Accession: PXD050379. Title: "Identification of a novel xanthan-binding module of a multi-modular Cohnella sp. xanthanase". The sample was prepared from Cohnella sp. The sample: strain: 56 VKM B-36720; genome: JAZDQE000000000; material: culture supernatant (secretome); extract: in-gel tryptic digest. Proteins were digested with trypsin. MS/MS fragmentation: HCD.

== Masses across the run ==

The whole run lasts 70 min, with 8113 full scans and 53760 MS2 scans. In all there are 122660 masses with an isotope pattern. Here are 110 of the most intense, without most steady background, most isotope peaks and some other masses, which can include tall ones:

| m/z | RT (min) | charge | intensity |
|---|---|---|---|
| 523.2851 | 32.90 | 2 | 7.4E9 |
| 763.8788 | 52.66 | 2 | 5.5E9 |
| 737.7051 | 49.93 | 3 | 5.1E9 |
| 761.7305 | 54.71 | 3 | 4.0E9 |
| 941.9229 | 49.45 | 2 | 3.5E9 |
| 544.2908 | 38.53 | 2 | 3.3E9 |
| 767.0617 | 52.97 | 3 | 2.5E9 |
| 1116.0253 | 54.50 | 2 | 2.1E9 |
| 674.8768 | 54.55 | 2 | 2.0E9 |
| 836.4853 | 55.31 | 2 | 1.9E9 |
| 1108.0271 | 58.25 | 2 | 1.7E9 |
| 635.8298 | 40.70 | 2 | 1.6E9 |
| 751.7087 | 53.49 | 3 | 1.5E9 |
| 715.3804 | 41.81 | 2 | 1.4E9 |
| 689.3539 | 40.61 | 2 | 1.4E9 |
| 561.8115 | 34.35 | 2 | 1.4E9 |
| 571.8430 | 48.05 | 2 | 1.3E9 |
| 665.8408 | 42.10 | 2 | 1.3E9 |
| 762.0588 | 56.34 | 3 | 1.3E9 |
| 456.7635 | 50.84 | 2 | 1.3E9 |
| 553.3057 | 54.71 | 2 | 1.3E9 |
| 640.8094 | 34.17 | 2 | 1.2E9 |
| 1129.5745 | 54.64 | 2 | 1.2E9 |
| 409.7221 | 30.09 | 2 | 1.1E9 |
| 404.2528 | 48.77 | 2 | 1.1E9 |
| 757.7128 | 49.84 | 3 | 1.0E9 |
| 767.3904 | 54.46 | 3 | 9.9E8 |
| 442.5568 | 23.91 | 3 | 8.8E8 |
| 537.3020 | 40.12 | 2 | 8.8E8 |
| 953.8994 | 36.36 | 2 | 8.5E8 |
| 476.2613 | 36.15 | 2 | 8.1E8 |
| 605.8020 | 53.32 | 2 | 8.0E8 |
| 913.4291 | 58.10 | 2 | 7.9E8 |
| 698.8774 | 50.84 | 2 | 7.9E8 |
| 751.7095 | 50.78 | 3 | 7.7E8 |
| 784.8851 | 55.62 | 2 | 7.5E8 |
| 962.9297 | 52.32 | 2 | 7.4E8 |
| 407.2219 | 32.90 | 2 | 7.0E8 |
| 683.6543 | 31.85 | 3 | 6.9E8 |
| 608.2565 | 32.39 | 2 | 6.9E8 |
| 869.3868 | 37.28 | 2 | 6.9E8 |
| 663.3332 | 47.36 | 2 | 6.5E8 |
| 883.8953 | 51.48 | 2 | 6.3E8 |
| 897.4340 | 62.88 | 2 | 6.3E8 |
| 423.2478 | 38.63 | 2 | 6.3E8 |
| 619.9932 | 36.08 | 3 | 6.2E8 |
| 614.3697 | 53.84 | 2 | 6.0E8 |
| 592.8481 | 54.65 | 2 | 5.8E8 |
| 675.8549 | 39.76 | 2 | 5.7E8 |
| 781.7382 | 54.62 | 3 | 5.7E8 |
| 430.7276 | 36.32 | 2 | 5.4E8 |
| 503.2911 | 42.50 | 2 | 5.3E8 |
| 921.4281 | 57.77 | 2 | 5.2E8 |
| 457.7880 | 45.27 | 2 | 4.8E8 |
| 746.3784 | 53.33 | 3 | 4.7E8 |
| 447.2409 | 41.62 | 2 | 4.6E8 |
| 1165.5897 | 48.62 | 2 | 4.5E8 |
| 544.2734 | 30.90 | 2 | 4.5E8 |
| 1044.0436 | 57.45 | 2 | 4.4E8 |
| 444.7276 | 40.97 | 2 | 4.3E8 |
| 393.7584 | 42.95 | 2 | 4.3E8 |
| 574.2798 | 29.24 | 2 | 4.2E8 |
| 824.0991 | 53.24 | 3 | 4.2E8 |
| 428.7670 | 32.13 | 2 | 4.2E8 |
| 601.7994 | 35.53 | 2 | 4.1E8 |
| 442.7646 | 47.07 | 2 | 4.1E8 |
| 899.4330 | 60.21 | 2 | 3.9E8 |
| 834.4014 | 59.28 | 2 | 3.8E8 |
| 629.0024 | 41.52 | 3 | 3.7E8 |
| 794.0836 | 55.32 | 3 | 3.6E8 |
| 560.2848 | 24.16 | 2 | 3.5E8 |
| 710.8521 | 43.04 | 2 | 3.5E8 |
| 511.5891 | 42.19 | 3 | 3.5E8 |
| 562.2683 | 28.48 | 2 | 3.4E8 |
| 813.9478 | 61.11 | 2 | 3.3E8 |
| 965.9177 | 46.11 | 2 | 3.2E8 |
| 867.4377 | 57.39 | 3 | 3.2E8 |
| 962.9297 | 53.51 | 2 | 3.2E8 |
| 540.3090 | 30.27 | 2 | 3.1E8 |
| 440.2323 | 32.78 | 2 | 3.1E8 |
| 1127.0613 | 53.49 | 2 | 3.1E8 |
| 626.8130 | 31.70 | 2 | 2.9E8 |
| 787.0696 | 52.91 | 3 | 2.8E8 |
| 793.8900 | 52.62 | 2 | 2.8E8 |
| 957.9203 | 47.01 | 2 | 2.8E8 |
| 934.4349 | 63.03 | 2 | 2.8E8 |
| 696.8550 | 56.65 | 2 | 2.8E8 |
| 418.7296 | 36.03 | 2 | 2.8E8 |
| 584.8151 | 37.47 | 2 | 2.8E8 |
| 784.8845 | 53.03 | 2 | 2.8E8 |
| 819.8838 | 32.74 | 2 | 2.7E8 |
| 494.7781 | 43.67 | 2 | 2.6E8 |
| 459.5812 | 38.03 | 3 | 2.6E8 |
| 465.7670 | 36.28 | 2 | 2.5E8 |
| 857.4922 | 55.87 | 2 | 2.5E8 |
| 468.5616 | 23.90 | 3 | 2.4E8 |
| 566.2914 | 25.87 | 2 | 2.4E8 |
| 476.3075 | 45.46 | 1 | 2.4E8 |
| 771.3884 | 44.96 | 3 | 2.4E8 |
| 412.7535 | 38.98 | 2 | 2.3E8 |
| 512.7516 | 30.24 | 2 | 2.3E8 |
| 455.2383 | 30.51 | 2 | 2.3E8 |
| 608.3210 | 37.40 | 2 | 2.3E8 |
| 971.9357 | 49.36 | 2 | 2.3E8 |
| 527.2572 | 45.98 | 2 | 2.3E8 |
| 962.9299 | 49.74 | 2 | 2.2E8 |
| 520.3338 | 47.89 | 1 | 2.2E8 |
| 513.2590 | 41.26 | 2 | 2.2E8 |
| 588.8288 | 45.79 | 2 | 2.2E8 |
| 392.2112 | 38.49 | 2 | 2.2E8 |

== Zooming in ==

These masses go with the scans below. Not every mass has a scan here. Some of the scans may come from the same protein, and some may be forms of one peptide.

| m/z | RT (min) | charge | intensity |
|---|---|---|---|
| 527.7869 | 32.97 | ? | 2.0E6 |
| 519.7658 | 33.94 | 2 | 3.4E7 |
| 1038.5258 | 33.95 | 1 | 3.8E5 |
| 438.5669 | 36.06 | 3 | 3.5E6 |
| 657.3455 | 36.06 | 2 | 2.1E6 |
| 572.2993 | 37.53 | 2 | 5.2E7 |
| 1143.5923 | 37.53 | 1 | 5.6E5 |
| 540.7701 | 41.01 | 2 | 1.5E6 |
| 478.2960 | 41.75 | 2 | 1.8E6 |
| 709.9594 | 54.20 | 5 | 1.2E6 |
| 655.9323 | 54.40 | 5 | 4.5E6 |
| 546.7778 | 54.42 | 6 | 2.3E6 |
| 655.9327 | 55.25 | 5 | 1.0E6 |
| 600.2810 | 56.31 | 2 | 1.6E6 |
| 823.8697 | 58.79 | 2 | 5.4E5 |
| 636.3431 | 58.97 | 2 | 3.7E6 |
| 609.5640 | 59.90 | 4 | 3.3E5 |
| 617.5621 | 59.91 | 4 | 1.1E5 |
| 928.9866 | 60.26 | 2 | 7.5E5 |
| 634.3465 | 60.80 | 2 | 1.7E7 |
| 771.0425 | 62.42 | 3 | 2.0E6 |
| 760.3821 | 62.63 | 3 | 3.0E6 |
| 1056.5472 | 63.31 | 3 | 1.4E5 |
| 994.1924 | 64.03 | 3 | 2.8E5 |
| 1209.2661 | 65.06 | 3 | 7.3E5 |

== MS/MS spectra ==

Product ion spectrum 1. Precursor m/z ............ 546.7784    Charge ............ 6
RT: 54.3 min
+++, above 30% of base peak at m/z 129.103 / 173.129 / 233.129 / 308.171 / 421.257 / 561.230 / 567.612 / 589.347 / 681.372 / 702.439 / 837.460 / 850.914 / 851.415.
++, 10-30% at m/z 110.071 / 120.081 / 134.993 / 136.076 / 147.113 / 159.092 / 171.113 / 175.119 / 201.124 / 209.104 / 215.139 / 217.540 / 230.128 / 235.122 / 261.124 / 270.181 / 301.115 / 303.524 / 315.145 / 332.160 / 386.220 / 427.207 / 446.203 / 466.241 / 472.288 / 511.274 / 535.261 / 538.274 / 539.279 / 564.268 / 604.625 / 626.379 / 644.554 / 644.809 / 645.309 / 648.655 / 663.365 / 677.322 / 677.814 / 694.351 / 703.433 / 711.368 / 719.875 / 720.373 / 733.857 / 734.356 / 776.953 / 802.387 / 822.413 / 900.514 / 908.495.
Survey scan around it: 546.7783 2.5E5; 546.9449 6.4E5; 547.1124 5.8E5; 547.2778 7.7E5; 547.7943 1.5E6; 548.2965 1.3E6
Peptide: AHVLPALPYSNDALEPHIDALTMEIHHDR (strong, 90%)
From: Superoxide dismutase (KB449_25330, A0ABT6TNJ4, Cohnella hashimotonis)
Peak labels:
- 110.071: imm(H)
- 136.076: imm(Y)
- 175.119: y1
- 209.104: b2
- 301.115: NDA internal
- 308.171: b3
- 421.257: b4
- 427.207: y3
- 564.268: y4
- 589.347: b6

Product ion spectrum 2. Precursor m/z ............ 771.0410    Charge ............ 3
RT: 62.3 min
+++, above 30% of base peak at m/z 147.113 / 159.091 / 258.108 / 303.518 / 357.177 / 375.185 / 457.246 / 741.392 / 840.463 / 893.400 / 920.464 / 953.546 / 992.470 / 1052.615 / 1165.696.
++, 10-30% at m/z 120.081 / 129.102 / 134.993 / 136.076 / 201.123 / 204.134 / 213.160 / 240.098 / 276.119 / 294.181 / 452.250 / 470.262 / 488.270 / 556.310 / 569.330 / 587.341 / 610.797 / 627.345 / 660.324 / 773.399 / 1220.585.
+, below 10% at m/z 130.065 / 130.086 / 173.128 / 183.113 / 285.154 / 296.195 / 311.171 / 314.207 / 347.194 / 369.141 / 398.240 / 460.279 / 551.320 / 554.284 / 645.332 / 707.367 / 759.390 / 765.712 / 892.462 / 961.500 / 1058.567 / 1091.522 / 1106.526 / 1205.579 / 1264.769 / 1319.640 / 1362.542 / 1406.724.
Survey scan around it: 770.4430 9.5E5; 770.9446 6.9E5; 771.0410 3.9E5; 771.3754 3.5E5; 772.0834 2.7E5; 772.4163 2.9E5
Peptide: RPDYIGAFWNVVNW[Dioxidation]EEVGK (moderate, 80%)
From: Superoxide dismutase (KB449_25330, A0ABT6TNJ4, Cohnella hashimotonis), if the peptide is right
Peak labels:
- 120.081: imm(F)
- 129.102: y1-H2O
- 130.086: y1-NH3
- 136.076: imm(Y)
- 147.113: y1
- 159.091: imm(W)
- 204.134: y2
- 610.797: b10²⁺
- 645.332: b5
- 660.324: b11²⁺
- 773.399: b7
- 892.462: a8
- 893.400: y7
- 920.464: b8
- 992.470: y8
- 1091.522: y9
- 1106.526: b9
- 1205.579: y10
- 1220.585: b10
- 1319.640: b11

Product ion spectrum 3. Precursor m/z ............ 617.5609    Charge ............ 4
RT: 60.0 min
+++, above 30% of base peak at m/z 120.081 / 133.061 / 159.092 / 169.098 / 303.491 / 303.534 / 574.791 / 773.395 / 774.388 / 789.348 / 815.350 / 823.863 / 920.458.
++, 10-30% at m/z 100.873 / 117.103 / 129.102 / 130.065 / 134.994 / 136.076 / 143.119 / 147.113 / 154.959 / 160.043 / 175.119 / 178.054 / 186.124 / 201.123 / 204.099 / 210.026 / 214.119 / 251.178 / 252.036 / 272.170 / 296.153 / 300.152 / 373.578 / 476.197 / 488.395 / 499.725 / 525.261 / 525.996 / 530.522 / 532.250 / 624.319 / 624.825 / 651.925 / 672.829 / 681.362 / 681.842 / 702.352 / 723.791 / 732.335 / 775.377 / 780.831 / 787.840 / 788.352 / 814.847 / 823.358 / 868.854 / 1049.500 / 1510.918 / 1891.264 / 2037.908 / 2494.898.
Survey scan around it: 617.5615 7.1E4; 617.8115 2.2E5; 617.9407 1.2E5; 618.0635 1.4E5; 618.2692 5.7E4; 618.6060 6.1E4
Peptide: RPDYIGAFWNVVNW[Dioxidation]EEVGKR (very weak, 35%)
From: Superoxide dismutase (KB449_25330, A0ABT6TNJ4, Cohnella hashimotonis), if the peptide is right
Peak labels:
- 120.081: imm(F)
- 136.076: imm(Y)
- 159.092: imm(W)
- 175.119: y1
- 525.261: y8²⁺
- 532.250: b4
- 574.791: y9²⁺
- 624.319: y10²⁺
- 624.825: y10²⁺ iso1
- 672.829: y11-NH3²⁺
- 702.352: b6
- 773.395: b7
- 774.388: y12²⁺
- 920.458: b8
- 1049.500: y8

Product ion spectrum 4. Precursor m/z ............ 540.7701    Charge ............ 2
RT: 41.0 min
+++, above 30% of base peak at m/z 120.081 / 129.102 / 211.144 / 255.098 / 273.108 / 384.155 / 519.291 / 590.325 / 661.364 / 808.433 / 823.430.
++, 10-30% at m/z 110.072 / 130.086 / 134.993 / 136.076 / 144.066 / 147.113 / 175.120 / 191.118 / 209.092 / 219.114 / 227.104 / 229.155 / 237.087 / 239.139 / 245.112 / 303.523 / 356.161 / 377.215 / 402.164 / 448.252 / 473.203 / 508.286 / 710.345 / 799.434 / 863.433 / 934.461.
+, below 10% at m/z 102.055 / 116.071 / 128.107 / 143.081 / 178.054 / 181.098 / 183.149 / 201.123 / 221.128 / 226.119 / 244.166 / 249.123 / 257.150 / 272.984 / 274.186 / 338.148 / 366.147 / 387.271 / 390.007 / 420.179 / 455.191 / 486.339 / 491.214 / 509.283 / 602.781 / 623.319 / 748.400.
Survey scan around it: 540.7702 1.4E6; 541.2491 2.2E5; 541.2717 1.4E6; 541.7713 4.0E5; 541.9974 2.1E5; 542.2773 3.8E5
Peptide: [Acetyl]-ETFAAAATTR (moderate, 80%)
From: Superoxide dismutase (KB449_25330, A0ABT6TNJ4, Cohnella hashimotonis), if the peptide is right
Peak labels:
- 102.055: imm(E)
- 120.081: imm(F)
- 143.081: AA internal
- 144.066: a1
- 175.120: y1
- 191.118: FA-CO internal
- 219.114: FA internal
- 221.128: TF-CO internal
- 245.112: a2
- 249.123: TF internal
- 255.098: b2-H2O
- 273.108: b2
- 377.215: y3
- 402.164: b3-H2O
- 420.179: b3
- 448.252: y4
- 473.203: b4-H2O
- 491.214: b4
- 519.291: y5
- 590.325: y6
- 661.364: y7
- 808.433: y8

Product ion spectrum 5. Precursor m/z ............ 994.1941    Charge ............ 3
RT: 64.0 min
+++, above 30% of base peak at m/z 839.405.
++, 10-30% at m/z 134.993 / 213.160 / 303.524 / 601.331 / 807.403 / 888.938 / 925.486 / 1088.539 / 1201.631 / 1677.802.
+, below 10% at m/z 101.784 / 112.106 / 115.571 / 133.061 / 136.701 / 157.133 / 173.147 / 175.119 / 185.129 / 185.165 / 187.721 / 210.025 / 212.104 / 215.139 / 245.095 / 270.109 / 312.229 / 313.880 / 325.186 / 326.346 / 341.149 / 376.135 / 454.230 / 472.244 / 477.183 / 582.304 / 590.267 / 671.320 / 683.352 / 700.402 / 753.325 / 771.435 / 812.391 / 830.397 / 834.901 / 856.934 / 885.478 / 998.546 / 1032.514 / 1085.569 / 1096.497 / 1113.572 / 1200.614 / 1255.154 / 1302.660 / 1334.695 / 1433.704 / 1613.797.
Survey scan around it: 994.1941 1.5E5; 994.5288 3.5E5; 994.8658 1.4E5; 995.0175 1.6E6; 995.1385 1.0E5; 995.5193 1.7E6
Peptide: ALESAPELADKSLNDLISDLNAVP[Oxidation]EAIR (very weak, 35%)
From: Superoxide dismutase (KB449_25330, A0ABT6TNJ4, Cohnella hashimotonis), if the peptide is right
Peak labels:
- 157.133: a2
- 175.119: y1
- 185.129: b2
- 454.230: b5-H2O
- 472.244: b5
- 601.331: y5
- 700.402: y6
- 771.435: y7
- 885.478: y8
- 925.486: b18-H2O²⁺
- 998.546: y9
- 1085.569: y20²⁺
- 1113.572: y10
- 1200.614: y11
- 1255.154: y23²⁺
- 1302.660: b25-H2O²⁺

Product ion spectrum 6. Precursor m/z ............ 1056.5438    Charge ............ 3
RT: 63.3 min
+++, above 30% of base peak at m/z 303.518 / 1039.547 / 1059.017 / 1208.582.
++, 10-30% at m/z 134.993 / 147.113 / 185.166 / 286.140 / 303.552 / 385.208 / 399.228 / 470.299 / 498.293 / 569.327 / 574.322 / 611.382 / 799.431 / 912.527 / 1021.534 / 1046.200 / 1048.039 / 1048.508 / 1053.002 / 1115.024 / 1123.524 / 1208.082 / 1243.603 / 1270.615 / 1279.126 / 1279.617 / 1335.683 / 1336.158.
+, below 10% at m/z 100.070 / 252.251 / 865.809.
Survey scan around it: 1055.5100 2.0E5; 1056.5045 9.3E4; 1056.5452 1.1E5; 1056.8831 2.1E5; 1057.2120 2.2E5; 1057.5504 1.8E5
Peptide: VIDGLLAAGIEPC[Carbamidomethyl]VTLYHW[Dioxidation]DLPQALQDK (very weak, 35%)
From: Beta-glucosidase (KB449_19710, A0ABT6TK43, Cohnella hashimotonis), if the peptide is right
Peak labels:
- 147.113: y1
- 185.166: a2
- 286.140: IDG internal
- 385.208: b4
- 470.299: a5
- 498.293: b5
- 574.322: y5
- 611.382: b6
- 799.431: y7
- 912.527: y8
- 1208.082: y20²⁺
- 1208.582: y20²⁺ iso1
- 1243.603: y21²⁺
- 1270.615: y22-NH3²⁺
- 1279.126: y22²⁺
- 1335.683: y23²⁺

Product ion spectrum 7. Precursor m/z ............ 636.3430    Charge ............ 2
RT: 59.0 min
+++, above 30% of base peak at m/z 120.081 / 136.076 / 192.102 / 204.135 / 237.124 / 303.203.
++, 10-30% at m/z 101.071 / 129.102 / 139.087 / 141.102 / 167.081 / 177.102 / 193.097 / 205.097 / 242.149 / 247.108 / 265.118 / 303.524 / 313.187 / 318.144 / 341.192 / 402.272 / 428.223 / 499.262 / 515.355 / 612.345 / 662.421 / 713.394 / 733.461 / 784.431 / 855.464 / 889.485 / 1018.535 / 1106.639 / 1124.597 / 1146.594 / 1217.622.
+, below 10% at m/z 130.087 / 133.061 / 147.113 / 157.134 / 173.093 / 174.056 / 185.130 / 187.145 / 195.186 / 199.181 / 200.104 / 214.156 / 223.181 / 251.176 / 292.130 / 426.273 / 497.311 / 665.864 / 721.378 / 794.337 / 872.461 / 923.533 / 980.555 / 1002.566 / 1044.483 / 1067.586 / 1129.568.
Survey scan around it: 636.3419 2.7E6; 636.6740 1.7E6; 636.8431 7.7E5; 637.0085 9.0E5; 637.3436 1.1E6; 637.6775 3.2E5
Peptide: FGSGW[Trp->Kynurenin]AFLVVGK (strong, 90%)
From: Superoxide dismutase (KB449_25330, A0ABT6TNJ4, Cohnella hashimotonis)
Peak labels:
- 120.081: imm(F)
- 129.102: y1-H2O
- 130.087: y1-NH3
- 147.113: y1
- 177.102: a2
- 204.135: y2
- 205.097: b2
- 292.130: b3
- 303.203: y3
- 402.272: y4
- 515.355: y5
- 662.421: y6
- 733.461: y7
- 923.533: y8
- 980.555: y9
- 1067.586: y10
- 1124.597: y11

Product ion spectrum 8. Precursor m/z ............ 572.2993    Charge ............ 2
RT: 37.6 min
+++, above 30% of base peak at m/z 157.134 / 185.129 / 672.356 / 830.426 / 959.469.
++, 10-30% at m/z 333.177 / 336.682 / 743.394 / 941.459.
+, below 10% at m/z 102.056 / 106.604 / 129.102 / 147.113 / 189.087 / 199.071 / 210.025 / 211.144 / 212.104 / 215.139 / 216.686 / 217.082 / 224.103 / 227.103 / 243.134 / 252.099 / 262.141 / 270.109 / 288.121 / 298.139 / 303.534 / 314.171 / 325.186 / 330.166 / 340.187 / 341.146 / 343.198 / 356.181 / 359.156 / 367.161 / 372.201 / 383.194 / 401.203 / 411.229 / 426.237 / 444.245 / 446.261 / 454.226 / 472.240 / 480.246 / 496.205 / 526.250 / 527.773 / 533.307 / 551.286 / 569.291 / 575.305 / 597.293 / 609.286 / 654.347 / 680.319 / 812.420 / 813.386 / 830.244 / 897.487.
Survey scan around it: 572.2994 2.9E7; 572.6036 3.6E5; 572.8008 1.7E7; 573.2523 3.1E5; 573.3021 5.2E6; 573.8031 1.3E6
Peptide: ALESAPELADK (very strong, 99%)
From: Superoxide dismutase (KB449_25330, A0ABT6TNJ4, Cohnella hashimotonis)
Peak labels:
- 102.056: imm(E)
- 129.102: y1-H2O
- 147.113: y1
- 157.134: a2
- 185.129: b2
- 189.087: ES-CO internal
- 199.071: ES-H2O internal
- 215.139: LE-CO internal
- 217.082: ES internal
- 227.103: PE internal
- 243.134: LE internal
- 262.141: y2
- 270.109: ESA-H2O internal
- 288.121: ESA internal
- 298.139: APE internal
- 314.171: b3
- 330.166: LES internal
- 333.177: y3
- 336.682: y6²⁺
- 340.187: PEL internal
- 372.201: y7²⁺
- 383.194: b4-H2O
- 401.203: b4
- 444.245: a5
- 446.261: y4
- 454.226: b5-H2O
- 472.240: b5
- 526.250: PELAD internal
- 527.773: y10-H2O²⁺
- 551.286: b6-H2O
- 569.291: b6
- 575.305: y5
- 654.347: y6-H2O
- 672.356: y6
- 680.319: b7-H2O
- 743.394: y7
- 812.420: y8-H2O
- 830.426: y8
- 941.459: y9-H2O
- 959.469: y9

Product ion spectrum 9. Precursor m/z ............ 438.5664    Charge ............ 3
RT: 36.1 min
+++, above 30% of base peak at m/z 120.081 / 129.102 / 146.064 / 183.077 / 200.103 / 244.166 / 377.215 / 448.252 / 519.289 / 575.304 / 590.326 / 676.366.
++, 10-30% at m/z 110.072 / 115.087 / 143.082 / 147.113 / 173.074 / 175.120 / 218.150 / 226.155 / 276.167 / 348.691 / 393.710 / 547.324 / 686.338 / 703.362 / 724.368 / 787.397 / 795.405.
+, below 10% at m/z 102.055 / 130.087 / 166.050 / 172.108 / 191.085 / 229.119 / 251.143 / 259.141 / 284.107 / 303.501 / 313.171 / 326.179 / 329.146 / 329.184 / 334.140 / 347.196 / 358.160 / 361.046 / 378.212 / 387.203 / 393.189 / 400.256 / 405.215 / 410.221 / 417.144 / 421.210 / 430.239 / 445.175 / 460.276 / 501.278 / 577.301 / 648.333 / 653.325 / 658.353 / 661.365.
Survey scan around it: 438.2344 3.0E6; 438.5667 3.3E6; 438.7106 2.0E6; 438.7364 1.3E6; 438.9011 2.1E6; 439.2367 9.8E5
Peptide: FKETFAAAATTR (very strong, 99%)
From: Superoxide dismutase (KB449_25330, A0ABT6TNJ4, Cohnella hashimotonis)
Peak labels:
- 102.055: imm(E)
- 120.081: imm(F)
- 175.120: y1
- 251.143: y5-H2O²⁺
- 259.141: b2-NH3
- 276.167: b2
- 377.215: y3
- 387.203: b3-H2O
- 405.215: b3
- 430.239: y4-H2O
- 448.252: y4
- 501.278: y5-H2O
- 519.289: y5
- 575.304: y11-NH3²⁺
- 590.326: y6
- 653.325: b5
- 661.365: y7
- 724.368: b6
- 795.405: b7

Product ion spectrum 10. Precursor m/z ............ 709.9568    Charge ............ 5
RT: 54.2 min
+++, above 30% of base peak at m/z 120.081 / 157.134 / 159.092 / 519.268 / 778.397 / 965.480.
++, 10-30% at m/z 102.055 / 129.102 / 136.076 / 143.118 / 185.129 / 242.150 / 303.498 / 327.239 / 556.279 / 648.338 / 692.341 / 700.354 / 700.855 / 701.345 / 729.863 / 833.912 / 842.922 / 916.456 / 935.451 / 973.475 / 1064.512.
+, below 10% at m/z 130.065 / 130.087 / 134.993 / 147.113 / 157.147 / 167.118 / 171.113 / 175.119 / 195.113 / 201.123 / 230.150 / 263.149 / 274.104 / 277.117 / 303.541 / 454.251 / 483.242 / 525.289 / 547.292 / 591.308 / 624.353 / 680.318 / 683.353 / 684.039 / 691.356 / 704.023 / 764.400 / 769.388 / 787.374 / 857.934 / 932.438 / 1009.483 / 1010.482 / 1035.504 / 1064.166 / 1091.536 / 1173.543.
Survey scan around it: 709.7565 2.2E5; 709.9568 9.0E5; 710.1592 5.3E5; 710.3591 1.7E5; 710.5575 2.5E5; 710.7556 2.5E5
Peptide: ALGISGEIGTTHNLYWFEPYTTKPEDVAAAHR via the M+1 peak (moderate, 65%); alternatively ALGISGEIGTTHN[Deamidated]LYWFEPYTTKPEDVAAAHR (very weak, 30%)
From: Beta-glucosidase (KB449_19710, A0ABT6TK43, Cohnella hashimotonis)
Peak labels (best match):
- 102.055: imm(E)
- 120.081: imm(F)
- 136.076: imm(Y)
- 143.118: LG-CO internal
- 157.134: a2
- 159.092: imm(W)
- 167.118: b2-H2O
- 171.113: LG internal
- 175.119: y1
- 185.129: b2
- 201.123: IS internal
- 230.150: TK internal
- 242.150: b3
- 263.149: y5²⁺
- 274.104: SGE internal
- 277.117: FE internal
- 454.251: y4
- 483.242: y9²⁺
- 519.268: y14³⁺
- 525.289: y5
- 547.292: y10²⁺
- 624.353: y6
- 648.338: y12²⁺
- 729.863: y13²⁺
- 764.400: b15²⁺
- 769.388: y14-H2O²⁺
- 778.397: y14²⁺
- 833.912: y15-H2O²⁺
- 842.922: y15²⁺
- 916.456: y16²⁺
- 935.451: y24³⁺
- 965.480: y9
- 1009.483: y17²⁺
- 1035.504: b19-NH3²⁺
- 1064.166: y28³⁺

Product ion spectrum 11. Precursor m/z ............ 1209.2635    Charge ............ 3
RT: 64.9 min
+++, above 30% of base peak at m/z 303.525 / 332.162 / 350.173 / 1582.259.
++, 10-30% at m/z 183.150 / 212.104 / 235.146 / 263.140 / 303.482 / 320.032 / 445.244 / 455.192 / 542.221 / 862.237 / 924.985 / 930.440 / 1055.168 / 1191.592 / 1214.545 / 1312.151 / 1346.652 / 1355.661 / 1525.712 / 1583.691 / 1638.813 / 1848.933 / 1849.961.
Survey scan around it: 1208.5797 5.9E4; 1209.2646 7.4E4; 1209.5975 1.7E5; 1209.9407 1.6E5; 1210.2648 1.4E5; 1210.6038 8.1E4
Peptide: VYSLPNQDSPIFEGETPILGLDVW[Dioxidation]EHAYYLK (very weak, 35%)
From: Superoxide dismutase (KB449_25330, A0ABT6TNJ4, Cohnella hashimotonis), if the peptide is right
Peak labels:
- 212.104: PN internal
- 235.146: a2
- 263.140: b2
- 332.162: b3-H2O
- 350.173: b3
- 445.244: b4-H2O
- 542.221: PNQDS internal
- 924.985: y15²⁺
- 1346.652: y23-NH3²⁺
- 1525.712: y12
- 1582.259: y27²⁺
- 1638.813: y13
- 1848.933: y15

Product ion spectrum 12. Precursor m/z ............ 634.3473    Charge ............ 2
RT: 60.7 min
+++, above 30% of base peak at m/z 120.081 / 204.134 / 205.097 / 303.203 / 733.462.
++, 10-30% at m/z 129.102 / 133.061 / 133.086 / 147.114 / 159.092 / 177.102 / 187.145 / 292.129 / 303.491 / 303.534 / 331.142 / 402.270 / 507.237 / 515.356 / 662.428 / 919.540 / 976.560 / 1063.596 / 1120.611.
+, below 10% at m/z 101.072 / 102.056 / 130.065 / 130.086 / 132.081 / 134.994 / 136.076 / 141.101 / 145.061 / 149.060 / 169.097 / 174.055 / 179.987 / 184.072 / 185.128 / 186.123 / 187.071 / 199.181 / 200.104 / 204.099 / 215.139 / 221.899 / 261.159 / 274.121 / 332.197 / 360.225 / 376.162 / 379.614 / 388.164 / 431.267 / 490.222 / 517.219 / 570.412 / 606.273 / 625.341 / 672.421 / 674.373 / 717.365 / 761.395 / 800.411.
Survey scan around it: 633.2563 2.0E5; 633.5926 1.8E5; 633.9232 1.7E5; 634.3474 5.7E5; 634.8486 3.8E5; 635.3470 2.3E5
Against scan 7, the neutral mass is about 3.99 Da lighter. Shared peaks include scan 7's b3, y1, y2, y3, y4, y5, y6 and y7. Moved by the same mass: that scan's y8 to 919.540, y9 to 976.560, y10 to 1063.596, y11 to 1120.611.
Peptide: FGSGWAFLVVGK (very strong, 99%)
From: Superoxide dismutase (KB449_25330, A0ABT6TNJ4, Cohnella hashimotonis)
Peak labels:
- 120.081: imm(F)
- 129.102: y1-H2O
- 130.086: y1-NH3
- 145.061: GS internal
- 147.114: y1
- 159.092: imm(W)
- 177.102: a2
- 186.123: y2-H2O
- 204.134: y2
- 205.097: b2
- 261.159: FL internal
- 274.121: b3-H2O
- 292.129: b3
- 303.203: y3
- 331.142: b4-H2O
- 332.197: AFL internal
- 360.225: FLV internal
- 388.164: GSGW internal
- 402.270: y4
- 431.267: AFLV internal
- 515.356: y5
- 517.219: b5-H2O
- 606.273: b6
- 625.341: precursor-H2O²⁺
- 662.428: y6
- 733.462: y7
- 919.540: y8
- 976.560: y9
- 1063.596: y10
- 1120.611: y11

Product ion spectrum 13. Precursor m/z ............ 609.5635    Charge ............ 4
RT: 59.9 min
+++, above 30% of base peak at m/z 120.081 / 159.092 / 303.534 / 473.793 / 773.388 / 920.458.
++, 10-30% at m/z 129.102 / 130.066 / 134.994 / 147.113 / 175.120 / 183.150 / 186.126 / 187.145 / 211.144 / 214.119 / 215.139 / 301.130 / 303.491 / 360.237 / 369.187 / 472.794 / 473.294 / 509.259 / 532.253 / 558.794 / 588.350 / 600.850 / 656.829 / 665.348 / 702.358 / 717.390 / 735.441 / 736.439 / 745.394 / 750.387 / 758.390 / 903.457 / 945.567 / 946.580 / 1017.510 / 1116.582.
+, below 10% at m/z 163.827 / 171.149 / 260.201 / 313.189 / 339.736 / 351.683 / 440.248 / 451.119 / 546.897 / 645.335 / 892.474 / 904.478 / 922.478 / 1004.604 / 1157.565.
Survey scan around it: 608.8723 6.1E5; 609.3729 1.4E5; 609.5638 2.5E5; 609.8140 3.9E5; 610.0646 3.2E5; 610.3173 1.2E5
Peptide: RPDYIGAFWNVVNWEEVGKR (very strong, 99%)
From: Superoxide dismutase (KB449_25330, A0ABT6TNJ4, Cohnella hashimotonis)
Peak labels:
- 120.081: imm(F)
- 159.092: imm(W)
- 175.120: y1
- 186.126: GK internal
- 214.119: NV internal
- 301.130: WN internal
- 313.189: NVV internal
- 351.683: b6²⁺
- 360.237: y3
- 369.187: b3
- 509.259: y8²⁺
- 532.253: b4
- 558.794: y9²⁺
- 588.350: y5
- 645.335: b5
- 656.829: y11-NH3²⁺
- 665.348: y11²⁺
- 702.358: b6
- 717.390: y6
- 758.390: y12²⁺
- 773.388: b7
- 892.474: a8
- 903.457: y7
- 920.458: b8
- 1017.510: y8
- 1116.582: y9

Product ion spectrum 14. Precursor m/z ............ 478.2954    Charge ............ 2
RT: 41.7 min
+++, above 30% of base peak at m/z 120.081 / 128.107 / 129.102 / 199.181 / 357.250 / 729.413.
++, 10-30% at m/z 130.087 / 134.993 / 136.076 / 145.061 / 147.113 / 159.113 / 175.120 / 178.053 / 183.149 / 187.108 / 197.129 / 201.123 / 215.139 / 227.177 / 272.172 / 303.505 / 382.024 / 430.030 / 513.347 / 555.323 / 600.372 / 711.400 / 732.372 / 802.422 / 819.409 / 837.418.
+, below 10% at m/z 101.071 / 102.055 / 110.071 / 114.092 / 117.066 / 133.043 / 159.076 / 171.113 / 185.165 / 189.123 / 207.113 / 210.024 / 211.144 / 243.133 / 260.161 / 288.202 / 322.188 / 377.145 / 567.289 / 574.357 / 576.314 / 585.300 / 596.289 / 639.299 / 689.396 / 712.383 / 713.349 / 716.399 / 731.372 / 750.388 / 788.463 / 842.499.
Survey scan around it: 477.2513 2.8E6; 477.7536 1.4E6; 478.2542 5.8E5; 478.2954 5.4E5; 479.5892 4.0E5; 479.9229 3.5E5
Peptide: LIESGVPLK (strong, 95%)
From: Beta-glucosidase (KB449_19710, A0ABT6TK43, Cohnella hashimotonis)
Peak labels:
- 102.055: imm(E)
- 129.102: y1-H2O
- 130.087: y1-NH3
- 147.113: y1
- 199.181: a2
- 227.177: b2
- 357.250: y3
- 600.372: y6
- 711.400: y7-H2O
- 712.383: y7-NH3
- 729.413: y7
- 842.499: y8

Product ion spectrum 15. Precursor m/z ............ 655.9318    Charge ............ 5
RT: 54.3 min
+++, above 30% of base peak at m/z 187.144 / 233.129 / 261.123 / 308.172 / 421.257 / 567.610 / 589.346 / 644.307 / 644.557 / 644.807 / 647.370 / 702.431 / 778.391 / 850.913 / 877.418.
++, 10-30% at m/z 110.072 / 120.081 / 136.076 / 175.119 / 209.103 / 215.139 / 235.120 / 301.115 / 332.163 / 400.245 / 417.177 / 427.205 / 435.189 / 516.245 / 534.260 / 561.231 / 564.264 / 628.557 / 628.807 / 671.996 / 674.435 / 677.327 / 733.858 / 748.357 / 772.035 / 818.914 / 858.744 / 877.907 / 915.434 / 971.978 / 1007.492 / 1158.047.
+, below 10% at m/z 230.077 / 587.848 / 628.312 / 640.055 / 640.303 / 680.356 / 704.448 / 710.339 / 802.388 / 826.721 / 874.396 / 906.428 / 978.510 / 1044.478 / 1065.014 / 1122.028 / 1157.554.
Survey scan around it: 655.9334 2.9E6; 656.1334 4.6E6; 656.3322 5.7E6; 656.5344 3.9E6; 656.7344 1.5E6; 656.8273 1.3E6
The same neutral mass as scan 1, at another charge and at about the same time. Recurring here: that scan's b2, b3, b4, b6, y1, y3 and y4.
Peptide: AHVLPALPYSNDALEPHIDALTMEIHHDR (strong, 90%)
From: Superoxide dismutase (KB449_25330, A0ABT6TNJ4, Cohnella hashimotonis)
Peak labels:
- 110.072: imm(H)
- 136.076: imm(Y)
- 175.119: y1
- 209.103: b2
- 301.115: NDA internal
- 308.172: b3
- 400.245: b8²⁺
- 421.257: b4
- 427.205: y3
- 564.264: y4
- 589.346: b6
- 674.435: a7
- 702.431: b7
- 772.035: y20³⁺
- 858.744: y22³⁺
- 1157.554: y20²⁺
- 1158.047: y20²⁺ iso1

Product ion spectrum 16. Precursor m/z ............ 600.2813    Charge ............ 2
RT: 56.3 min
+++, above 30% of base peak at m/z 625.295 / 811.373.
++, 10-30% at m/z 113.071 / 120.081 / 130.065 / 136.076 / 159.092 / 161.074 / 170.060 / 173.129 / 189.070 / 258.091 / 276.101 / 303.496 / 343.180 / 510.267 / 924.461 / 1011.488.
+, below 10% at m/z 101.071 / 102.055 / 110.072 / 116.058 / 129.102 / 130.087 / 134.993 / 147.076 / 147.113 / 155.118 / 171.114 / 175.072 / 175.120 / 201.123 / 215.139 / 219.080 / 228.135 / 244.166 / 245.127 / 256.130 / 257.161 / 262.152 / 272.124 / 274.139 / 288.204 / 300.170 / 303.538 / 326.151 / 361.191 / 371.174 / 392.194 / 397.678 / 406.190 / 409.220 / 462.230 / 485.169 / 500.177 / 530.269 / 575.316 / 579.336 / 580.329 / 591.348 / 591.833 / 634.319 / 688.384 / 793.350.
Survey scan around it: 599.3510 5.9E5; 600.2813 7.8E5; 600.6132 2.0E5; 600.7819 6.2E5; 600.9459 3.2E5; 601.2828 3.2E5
Peptide: GMSIWDTFSR (very strong, 99%)
From: Beta-glucosidase (KB449_19710, A0ABT6TK43, Cohnella hashimotonis)
Peak labels:
- 120.081: imm(F)
- 159.092: imm(W)
- 161.074: a2
- 173.129: SI-CO internal
- 175.120: y1
- 189.070: b2
- 201.123: SI internal
- 219.080: MS internal
- 245.127: y2-NH3
- 258.091: b3-H2O
- 262.152: y2
- 276.101: b3
- 300.170: IW internal
- 371.174: b4-H2O
- 392.194: y3-NH3
- 397.678: y6-NH3²⁺
- 406.190: y6²⁺
- 409.220: y3
- 510.267: y4
- 625.295: y5
- 811.373: y6
- 924.461: y7
- 1011.488: y8

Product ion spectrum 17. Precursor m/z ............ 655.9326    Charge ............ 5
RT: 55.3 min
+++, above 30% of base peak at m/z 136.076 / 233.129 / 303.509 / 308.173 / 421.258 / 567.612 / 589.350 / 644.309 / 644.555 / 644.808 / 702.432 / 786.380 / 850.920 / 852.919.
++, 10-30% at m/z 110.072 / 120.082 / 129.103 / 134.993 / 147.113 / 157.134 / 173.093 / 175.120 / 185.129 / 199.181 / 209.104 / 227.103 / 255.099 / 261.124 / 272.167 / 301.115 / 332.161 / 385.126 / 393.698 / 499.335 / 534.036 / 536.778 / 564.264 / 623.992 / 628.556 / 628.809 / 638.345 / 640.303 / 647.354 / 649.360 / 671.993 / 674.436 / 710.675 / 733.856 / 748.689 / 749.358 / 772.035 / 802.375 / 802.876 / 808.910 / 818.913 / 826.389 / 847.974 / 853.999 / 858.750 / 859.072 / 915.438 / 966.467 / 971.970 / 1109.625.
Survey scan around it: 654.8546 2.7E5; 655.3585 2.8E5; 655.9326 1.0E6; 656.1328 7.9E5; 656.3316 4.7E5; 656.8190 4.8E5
The same neutral mass as scan 1, at another charge. Shared peaks include that scan's b2, b3, b4, b6, y1 and y4.
Peptide: AHVLPALPYSNDALEPHIDALTMEIHHDR (strong, 90%)
From: Superoxide dismutase (KB449_25330, A0ABT6TNJ4, Cohnella hashimotonis)
Peak labels:
- 110.072: imm(H)
- 136.076: imm(Y)
- 175.120: y1
- 209.104: b2
- 301.115: NDA internal
- 308.173: b3
- 421.258: b4
- 564.264: y4
- 589.350: b6
- 647.354: PHIDAL internal
- 674.436: a7
- 702.432: b7
- 772.035: y20³⁺
- 826.389: y21³⁺
- 858.750: y22³⁺

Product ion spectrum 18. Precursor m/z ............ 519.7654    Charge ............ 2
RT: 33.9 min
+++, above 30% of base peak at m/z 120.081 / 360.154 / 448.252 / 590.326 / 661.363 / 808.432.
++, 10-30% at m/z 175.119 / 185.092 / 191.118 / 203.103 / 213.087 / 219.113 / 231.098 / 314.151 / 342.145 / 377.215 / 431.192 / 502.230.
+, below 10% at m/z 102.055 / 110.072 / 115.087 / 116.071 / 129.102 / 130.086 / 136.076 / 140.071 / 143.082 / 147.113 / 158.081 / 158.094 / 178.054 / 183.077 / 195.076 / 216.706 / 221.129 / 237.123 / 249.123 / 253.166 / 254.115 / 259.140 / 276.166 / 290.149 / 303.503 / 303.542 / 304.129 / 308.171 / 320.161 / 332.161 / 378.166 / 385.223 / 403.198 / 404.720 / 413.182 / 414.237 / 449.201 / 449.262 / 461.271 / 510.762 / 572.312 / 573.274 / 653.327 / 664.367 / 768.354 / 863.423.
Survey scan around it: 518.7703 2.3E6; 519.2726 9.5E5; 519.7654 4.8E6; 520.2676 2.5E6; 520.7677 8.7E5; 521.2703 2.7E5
Relative to scan 9, this peptide measures about 275.16 Da lighter. Shared peaks include scan 9's y1, y3, y4, y6 and y7. Moved by the same mass: scan 9's b5 to 378.166 (b3 here), b6 to 449.201 (b4 here).
Peptide: ETFAAAATTR (very strong, 99%)
From: Superoxide dismutase (KB449_25330, A0ABT6TNJ4, Cohnella hashimotonis)
Peak labels:
- 102.055: a1
- 115.087: AA-CO internal
- 120.081: imm(F)
- 143.082: AA internal
- 158.094: y1-NH3
- 175.119: y1
- 191.118: FA-CO internal
- 203.103: a2
- 213.087: b2-H2O
- 219.113: FA internal
- 221.129: TF-CO internal
- 231.098: b2
- 249.123: TF internal
- 259.140: y2-NH3
- 276.166: y2
- 290.149: FAA internal
- 320.161: TFA internal
- 360.154: b3-H2O
- 377.215: y3
- 378.166: b3
- 404.720: y8²⁺
- 431.192: b4-H2O
- 448.252: y4
- 449.201: b4
- 502.230: b5-H2O
- 510.762: precursor-H2O²⁺
- 572.312: y6-H2O
- 590.326: y6
- 661.363: y7
- 808.432: y8

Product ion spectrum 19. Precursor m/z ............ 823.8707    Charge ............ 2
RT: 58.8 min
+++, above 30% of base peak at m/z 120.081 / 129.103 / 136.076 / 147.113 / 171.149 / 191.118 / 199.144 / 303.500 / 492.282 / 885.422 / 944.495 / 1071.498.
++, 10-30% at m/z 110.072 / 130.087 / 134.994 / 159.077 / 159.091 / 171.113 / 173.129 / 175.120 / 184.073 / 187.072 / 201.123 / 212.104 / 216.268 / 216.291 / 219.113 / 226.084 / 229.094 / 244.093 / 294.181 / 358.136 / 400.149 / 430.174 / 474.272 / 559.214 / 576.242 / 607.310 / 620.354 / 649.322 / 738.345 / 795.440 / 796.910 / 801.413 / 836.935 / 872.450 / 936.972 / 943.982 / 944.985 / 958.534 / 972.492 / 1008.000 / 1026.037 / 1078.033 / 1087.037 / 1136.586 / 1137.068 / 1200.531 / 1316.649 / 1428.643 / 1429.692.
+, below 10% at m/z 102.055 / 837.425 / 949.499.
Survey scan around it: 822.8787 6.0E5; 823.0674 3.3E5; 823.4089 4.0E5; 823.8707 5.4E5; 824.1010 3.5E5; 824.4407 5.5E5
Peptide: AFNNEWFMDPTFK (very strong, 99%)
From: a variant or close relative of Beta-glucosidase (KB449_19710, A0ABT6TK43, Cohnella hashimotonis)
Peak labels:
- 102.055: imm(E)
- 120.081: imm(F)
- 129.103: y1-H2O
- 130.087: y1-NH3
- 147.113: y1
- 159.091: imm(W)
- 191.118: a2
- 219.113: b2
- 294.181: y2
- 358.136: NNE internal
- 430.174: b4-NH3
- 474.272: y4-H2O
- 492.282: y4
- 559.214: b5-NH3
- 576.242: b5
- 607.310: y5
- 738.345: y6
- 885.422: y7
- 1071.498: y8
- 1200.531: y9

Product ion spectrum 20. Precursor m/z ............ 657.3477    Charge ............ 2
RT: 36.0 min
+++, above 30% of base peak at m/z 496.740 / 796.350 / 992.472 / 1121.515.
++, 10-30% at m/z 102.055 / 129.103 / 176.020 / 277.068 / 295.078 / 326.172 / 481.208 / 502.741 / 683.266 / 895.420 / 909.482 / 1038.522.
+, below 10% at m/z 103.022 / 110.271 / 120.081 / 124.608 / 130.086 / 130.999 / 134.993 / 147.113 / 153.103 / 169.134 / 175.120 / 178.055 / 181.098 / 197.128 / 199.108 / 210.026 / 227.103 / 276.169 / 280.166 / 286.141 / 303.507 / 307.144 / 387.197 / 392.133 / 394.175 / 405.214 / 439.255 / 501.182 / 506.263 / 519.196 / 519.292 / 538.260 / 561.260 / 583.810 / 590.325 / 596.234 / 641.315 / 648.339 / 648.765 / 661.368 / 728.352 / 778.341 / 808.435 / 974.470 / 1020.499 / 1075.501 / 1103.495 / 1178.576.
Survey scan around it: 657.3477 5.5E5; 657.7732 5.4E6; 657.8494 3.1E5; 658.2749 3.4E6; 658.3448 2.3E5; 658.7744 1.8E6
The same neutral mass as scan 9, at another charge and at about the same time. Recurring here: scan 9's b2, b3, y1, y5, y6 and y7.
Peptide: FKETFAAAATTR (strong, 90%)
From: Superoxide dismutase (KB449_25330, A0ABT6TNJ4, Cohnella hashimotonis)
Peak labels:
- 102.055: imm(E)
- 120.081: imm(F)
- 175.120: y1
- 276.169: b2
- 387.197: b3-H2O
- 405.214: b3
- 506.263: b4
- 519.292: y5
- 583.810: y11²⁺
- 590.325: y6
- 648.339: precursor-H2O²⁺
- 661.368: y7
- 808.435: y8
- 909.482: y9
- 1020.499: b10-H2O
- 1038.522: b10

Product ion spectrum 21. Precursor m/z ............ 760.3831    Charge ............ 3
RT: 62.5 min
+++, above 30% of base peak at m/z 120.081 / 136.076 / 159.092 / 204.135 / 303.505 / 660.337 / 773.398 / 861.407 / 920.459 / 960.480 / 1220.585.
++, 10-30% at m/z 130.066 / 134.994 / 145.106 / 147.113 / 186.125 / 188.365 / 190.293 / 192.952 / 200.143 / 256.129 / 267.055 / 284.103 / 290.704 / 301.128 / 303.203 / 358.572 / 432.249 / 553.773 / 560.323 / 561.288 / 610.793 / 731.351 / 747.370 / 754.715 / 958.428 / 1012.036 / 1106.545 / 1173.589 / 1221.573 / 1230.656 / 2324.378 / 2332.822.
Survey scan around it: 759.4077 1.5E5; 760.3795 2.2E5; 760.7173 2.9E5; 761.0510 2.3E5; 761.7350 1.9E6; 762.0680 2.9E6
Compared with scan 13, this peptide measures about 156.10 Da lighter. Recurring here: that scan's b7 and b8. Moved by the same mass: that scan's y3 to 204.135 (y2 here), y5 to 432.249 (y4 here), y6 to 561.288 (y5 here), y7 to 747.370 (y6 here), y8 to 861.407 (y7 here).
Peptide: RPDYIGAFWNVVNWEEVGK (very strong, 99%)
From: Superoxide dismutase (KB449_25330, A0ABT6TNJ4, Cohnella hashimotonis)
Peak labels:
- 120.081: imm(F)
- 136.076: imm(Y)
- 147.113: y1
- 159.092: imm(W)
- 186.125: y2-H2O
- 204.135: y2
- 301.128: WN internal
- 303.203: y3
- 432.249: y4
- 553.773: b9²⁺
- 561.288: y5
- 610.793: b10²⁺
- 660.337: b11²⁺
- 747.370: y6
- 754.715: precursor-NH3³⁺
- 773.398: b7
- 861.407: y7
- 920.459: b8
- 960.480: y8
- 1106.545: b9
- 1173.589: y10
- 1220.585: b10

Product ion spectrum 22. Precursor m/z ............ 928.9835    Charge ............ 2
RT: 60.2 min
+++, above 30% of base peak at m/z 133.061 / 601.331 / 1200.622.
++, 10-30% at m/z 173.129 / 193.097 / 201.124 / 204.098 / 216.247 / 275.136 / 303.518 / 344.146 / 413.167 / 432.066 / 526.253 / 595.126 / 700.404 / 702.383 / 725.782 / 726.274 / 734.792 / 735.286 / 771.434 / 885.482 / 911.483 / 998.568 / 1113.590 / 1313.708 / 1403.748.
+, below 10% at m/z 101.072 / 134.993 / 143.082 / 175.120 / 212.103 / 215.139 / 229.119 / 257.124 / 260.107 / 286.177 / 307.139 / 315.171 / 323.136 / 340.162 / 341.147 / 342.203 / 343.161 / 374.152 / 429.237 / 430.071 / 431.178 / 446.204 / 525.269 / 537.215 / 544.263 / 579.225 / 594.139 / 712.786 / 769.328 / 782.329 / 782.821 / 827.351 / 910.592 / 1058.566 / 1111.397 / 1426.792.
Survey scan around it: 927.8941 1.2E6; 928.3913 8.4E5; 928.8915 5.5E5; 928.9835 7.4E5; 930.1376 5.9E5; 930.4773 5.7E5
Peptide: SVEDLISDLNAVPESIR (very strong, 99%)
From: a variant or close relative of Superoxide dismutase (KB449_25330, A0ABT6TNJ4, Cohnella hashimotonis)
Peak labels:
- 175.120: y1
- 342.203: DLI internal
- 343.161: DLN internal
- 344.146: VED internal
- 413.167: b4-H2O
- 429.237: DLIS internal
- 431.178: b4
- 526.253: b5-H2O
- 544.263: b5
- 601.331: y5
- 700.404: y6
- 771.434: y7
- 885.482: y8
- 998.568: y9
- 1113.590: y10
- 1200.622: y11
- 1313.708: y12
- 1426.792: y13

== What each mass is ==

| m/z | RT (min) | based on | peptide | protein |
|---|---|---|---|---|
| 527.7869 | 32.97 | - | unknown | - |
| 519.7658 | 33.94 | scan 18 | ETFAAAATTR | Superoxide dismutase (A0ABT6TNJ4) |
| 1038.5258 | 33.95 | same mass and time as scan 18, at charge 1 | ETFAAAATTR | Superoxide dismutase (A0ABT6TNJ4) |
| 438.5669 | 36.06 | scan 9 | FKETFAAAATTR | Superoxide dismutase (A0ABT6TNJ4) |
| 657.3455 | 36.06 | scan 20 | FKETFAAAATTR | Superoxide dismutase (A0ABT6TNJ4) |
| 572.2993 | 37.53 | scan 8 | ALESAPELADK | Superoxide dismutase (A0ABT6TNJ4) |
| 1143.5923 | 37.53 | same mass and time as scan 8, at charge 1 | ALESAPELADK | Superoxide dismutase (A0ABT6TNJ4) |
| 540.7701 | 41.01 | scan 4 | [Acetyl]-ETFAAAATTR (uncertain) | Superoxide dismutase (A0ABT6TNJ4), if the peptide is right |
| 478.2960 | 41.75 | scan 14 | LIESGVPLK | Beta-glucosidase (A0ABT6TK43) |
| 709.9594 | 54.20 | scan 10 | ALGISGEIGTTHNLYWFEPYTTKPEDVAAAHR via the M+1 peak (uncertain) | Beta-glucosidase (A0ABT6TK43) |
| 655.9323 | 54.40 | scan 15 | AHVLPALPYSNDALEPHIDALTMEIHHDR | Superoxide dismutase (A0ABT6TNJ4) |
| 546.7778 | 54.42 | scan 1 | AHVLPALPYSNDALEPHIDALTMEIHHDR | Superoxide dismutase (A0ABT6TNJ4) |
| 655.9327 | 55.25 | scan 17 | AHVLPALPYSNDALEPHIDALTMEIHHDR | Superoxide dismutase (A0ABT6TNJ4) |
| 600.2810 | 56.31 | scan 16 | GMSIWDTFSR | Beta-glucosidase (A0ABT6TK43) |
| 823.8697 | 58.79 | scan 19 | AFNNEWFMDPTFK | a variant or close relative of Beta-glucosidase (A0ABT6TK43) |
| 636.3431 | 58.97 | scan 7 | FGSGW[Trp->Kynurenin]AFLVVGK | Superoxide dismutase (A0ABT6TNJ4) |
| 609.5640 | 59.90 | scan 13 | RPDYIGAFWNVVNWEEVGKR | Superoxide dismutase (A0ABT6TNJ4) |
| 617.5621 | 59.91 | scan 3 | RPDYIGAFWNVVNW[Dioxidation]EEVGKR (only a guess) | Superoxide dismutase (A0ABT6TNJ4), if the peptide is right |
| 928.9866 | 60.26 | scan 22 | SVEDLISDLNAVPESIR | a variant or close relative of Superoxide dismutase (A0ABT6TNJ4) |
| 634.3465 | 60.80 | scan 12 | FGSGWAFLVVGK | Superoxide dismutase (A0ABT6TNJ4) |
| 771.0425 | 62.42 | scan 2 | RPDYIGAFWNVVNW[Dioxidation]EEVGK (uncertain) | Superoxide dismutase (A0ABT6TNJ4), if the peptide is right |
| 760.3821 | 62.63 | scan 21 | RPDYIGAFWNVVNWEEVGK | Superoxide dismutase (A0ABT6TNJ4) |
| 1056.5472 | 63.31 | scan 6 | VIDGLLAAGIEPC[Carbamidomethyl]VTLYHW[Dioxidation]DLPQALQDK (only a guess) | Beta-glucosidase (A0ABT6TK43), if the peptide is right |
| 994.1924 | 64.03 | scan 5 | ALESAPELADKSLNDLISDLNAVP[Oxidation]EAIR (only a guess) | Superoxide dismutase (A0ABT6TNJ4), if the peptide is right |
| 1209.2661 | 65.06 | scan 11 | VYSLPNQDSPIFEGETPILGLDVW[Dioxidation]EHAYYLK (only a guess) | Superoxide dismutase (A0ABT6TNJ4), if the peptide is right |

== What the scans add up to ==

- Scans 1, 7, 8, 9, 12, 13, 15, 17, 18, 20, 21 and 22: 8 peptides of Superoxide dismutase (KB449_25330, A0ABT6TNJ4, Cohnella hashimotonis) or of its close relatives. Scans 2, 3, 4, 5 and 11 may belong here too.
- Scans 10, 14, 16 and 19: 4 peptides of Beta-glucosidase (KB449_19710, A0ABT6TK43, Cohnella hashimotonis) or of its close relatives. Scan 6 may belong here too.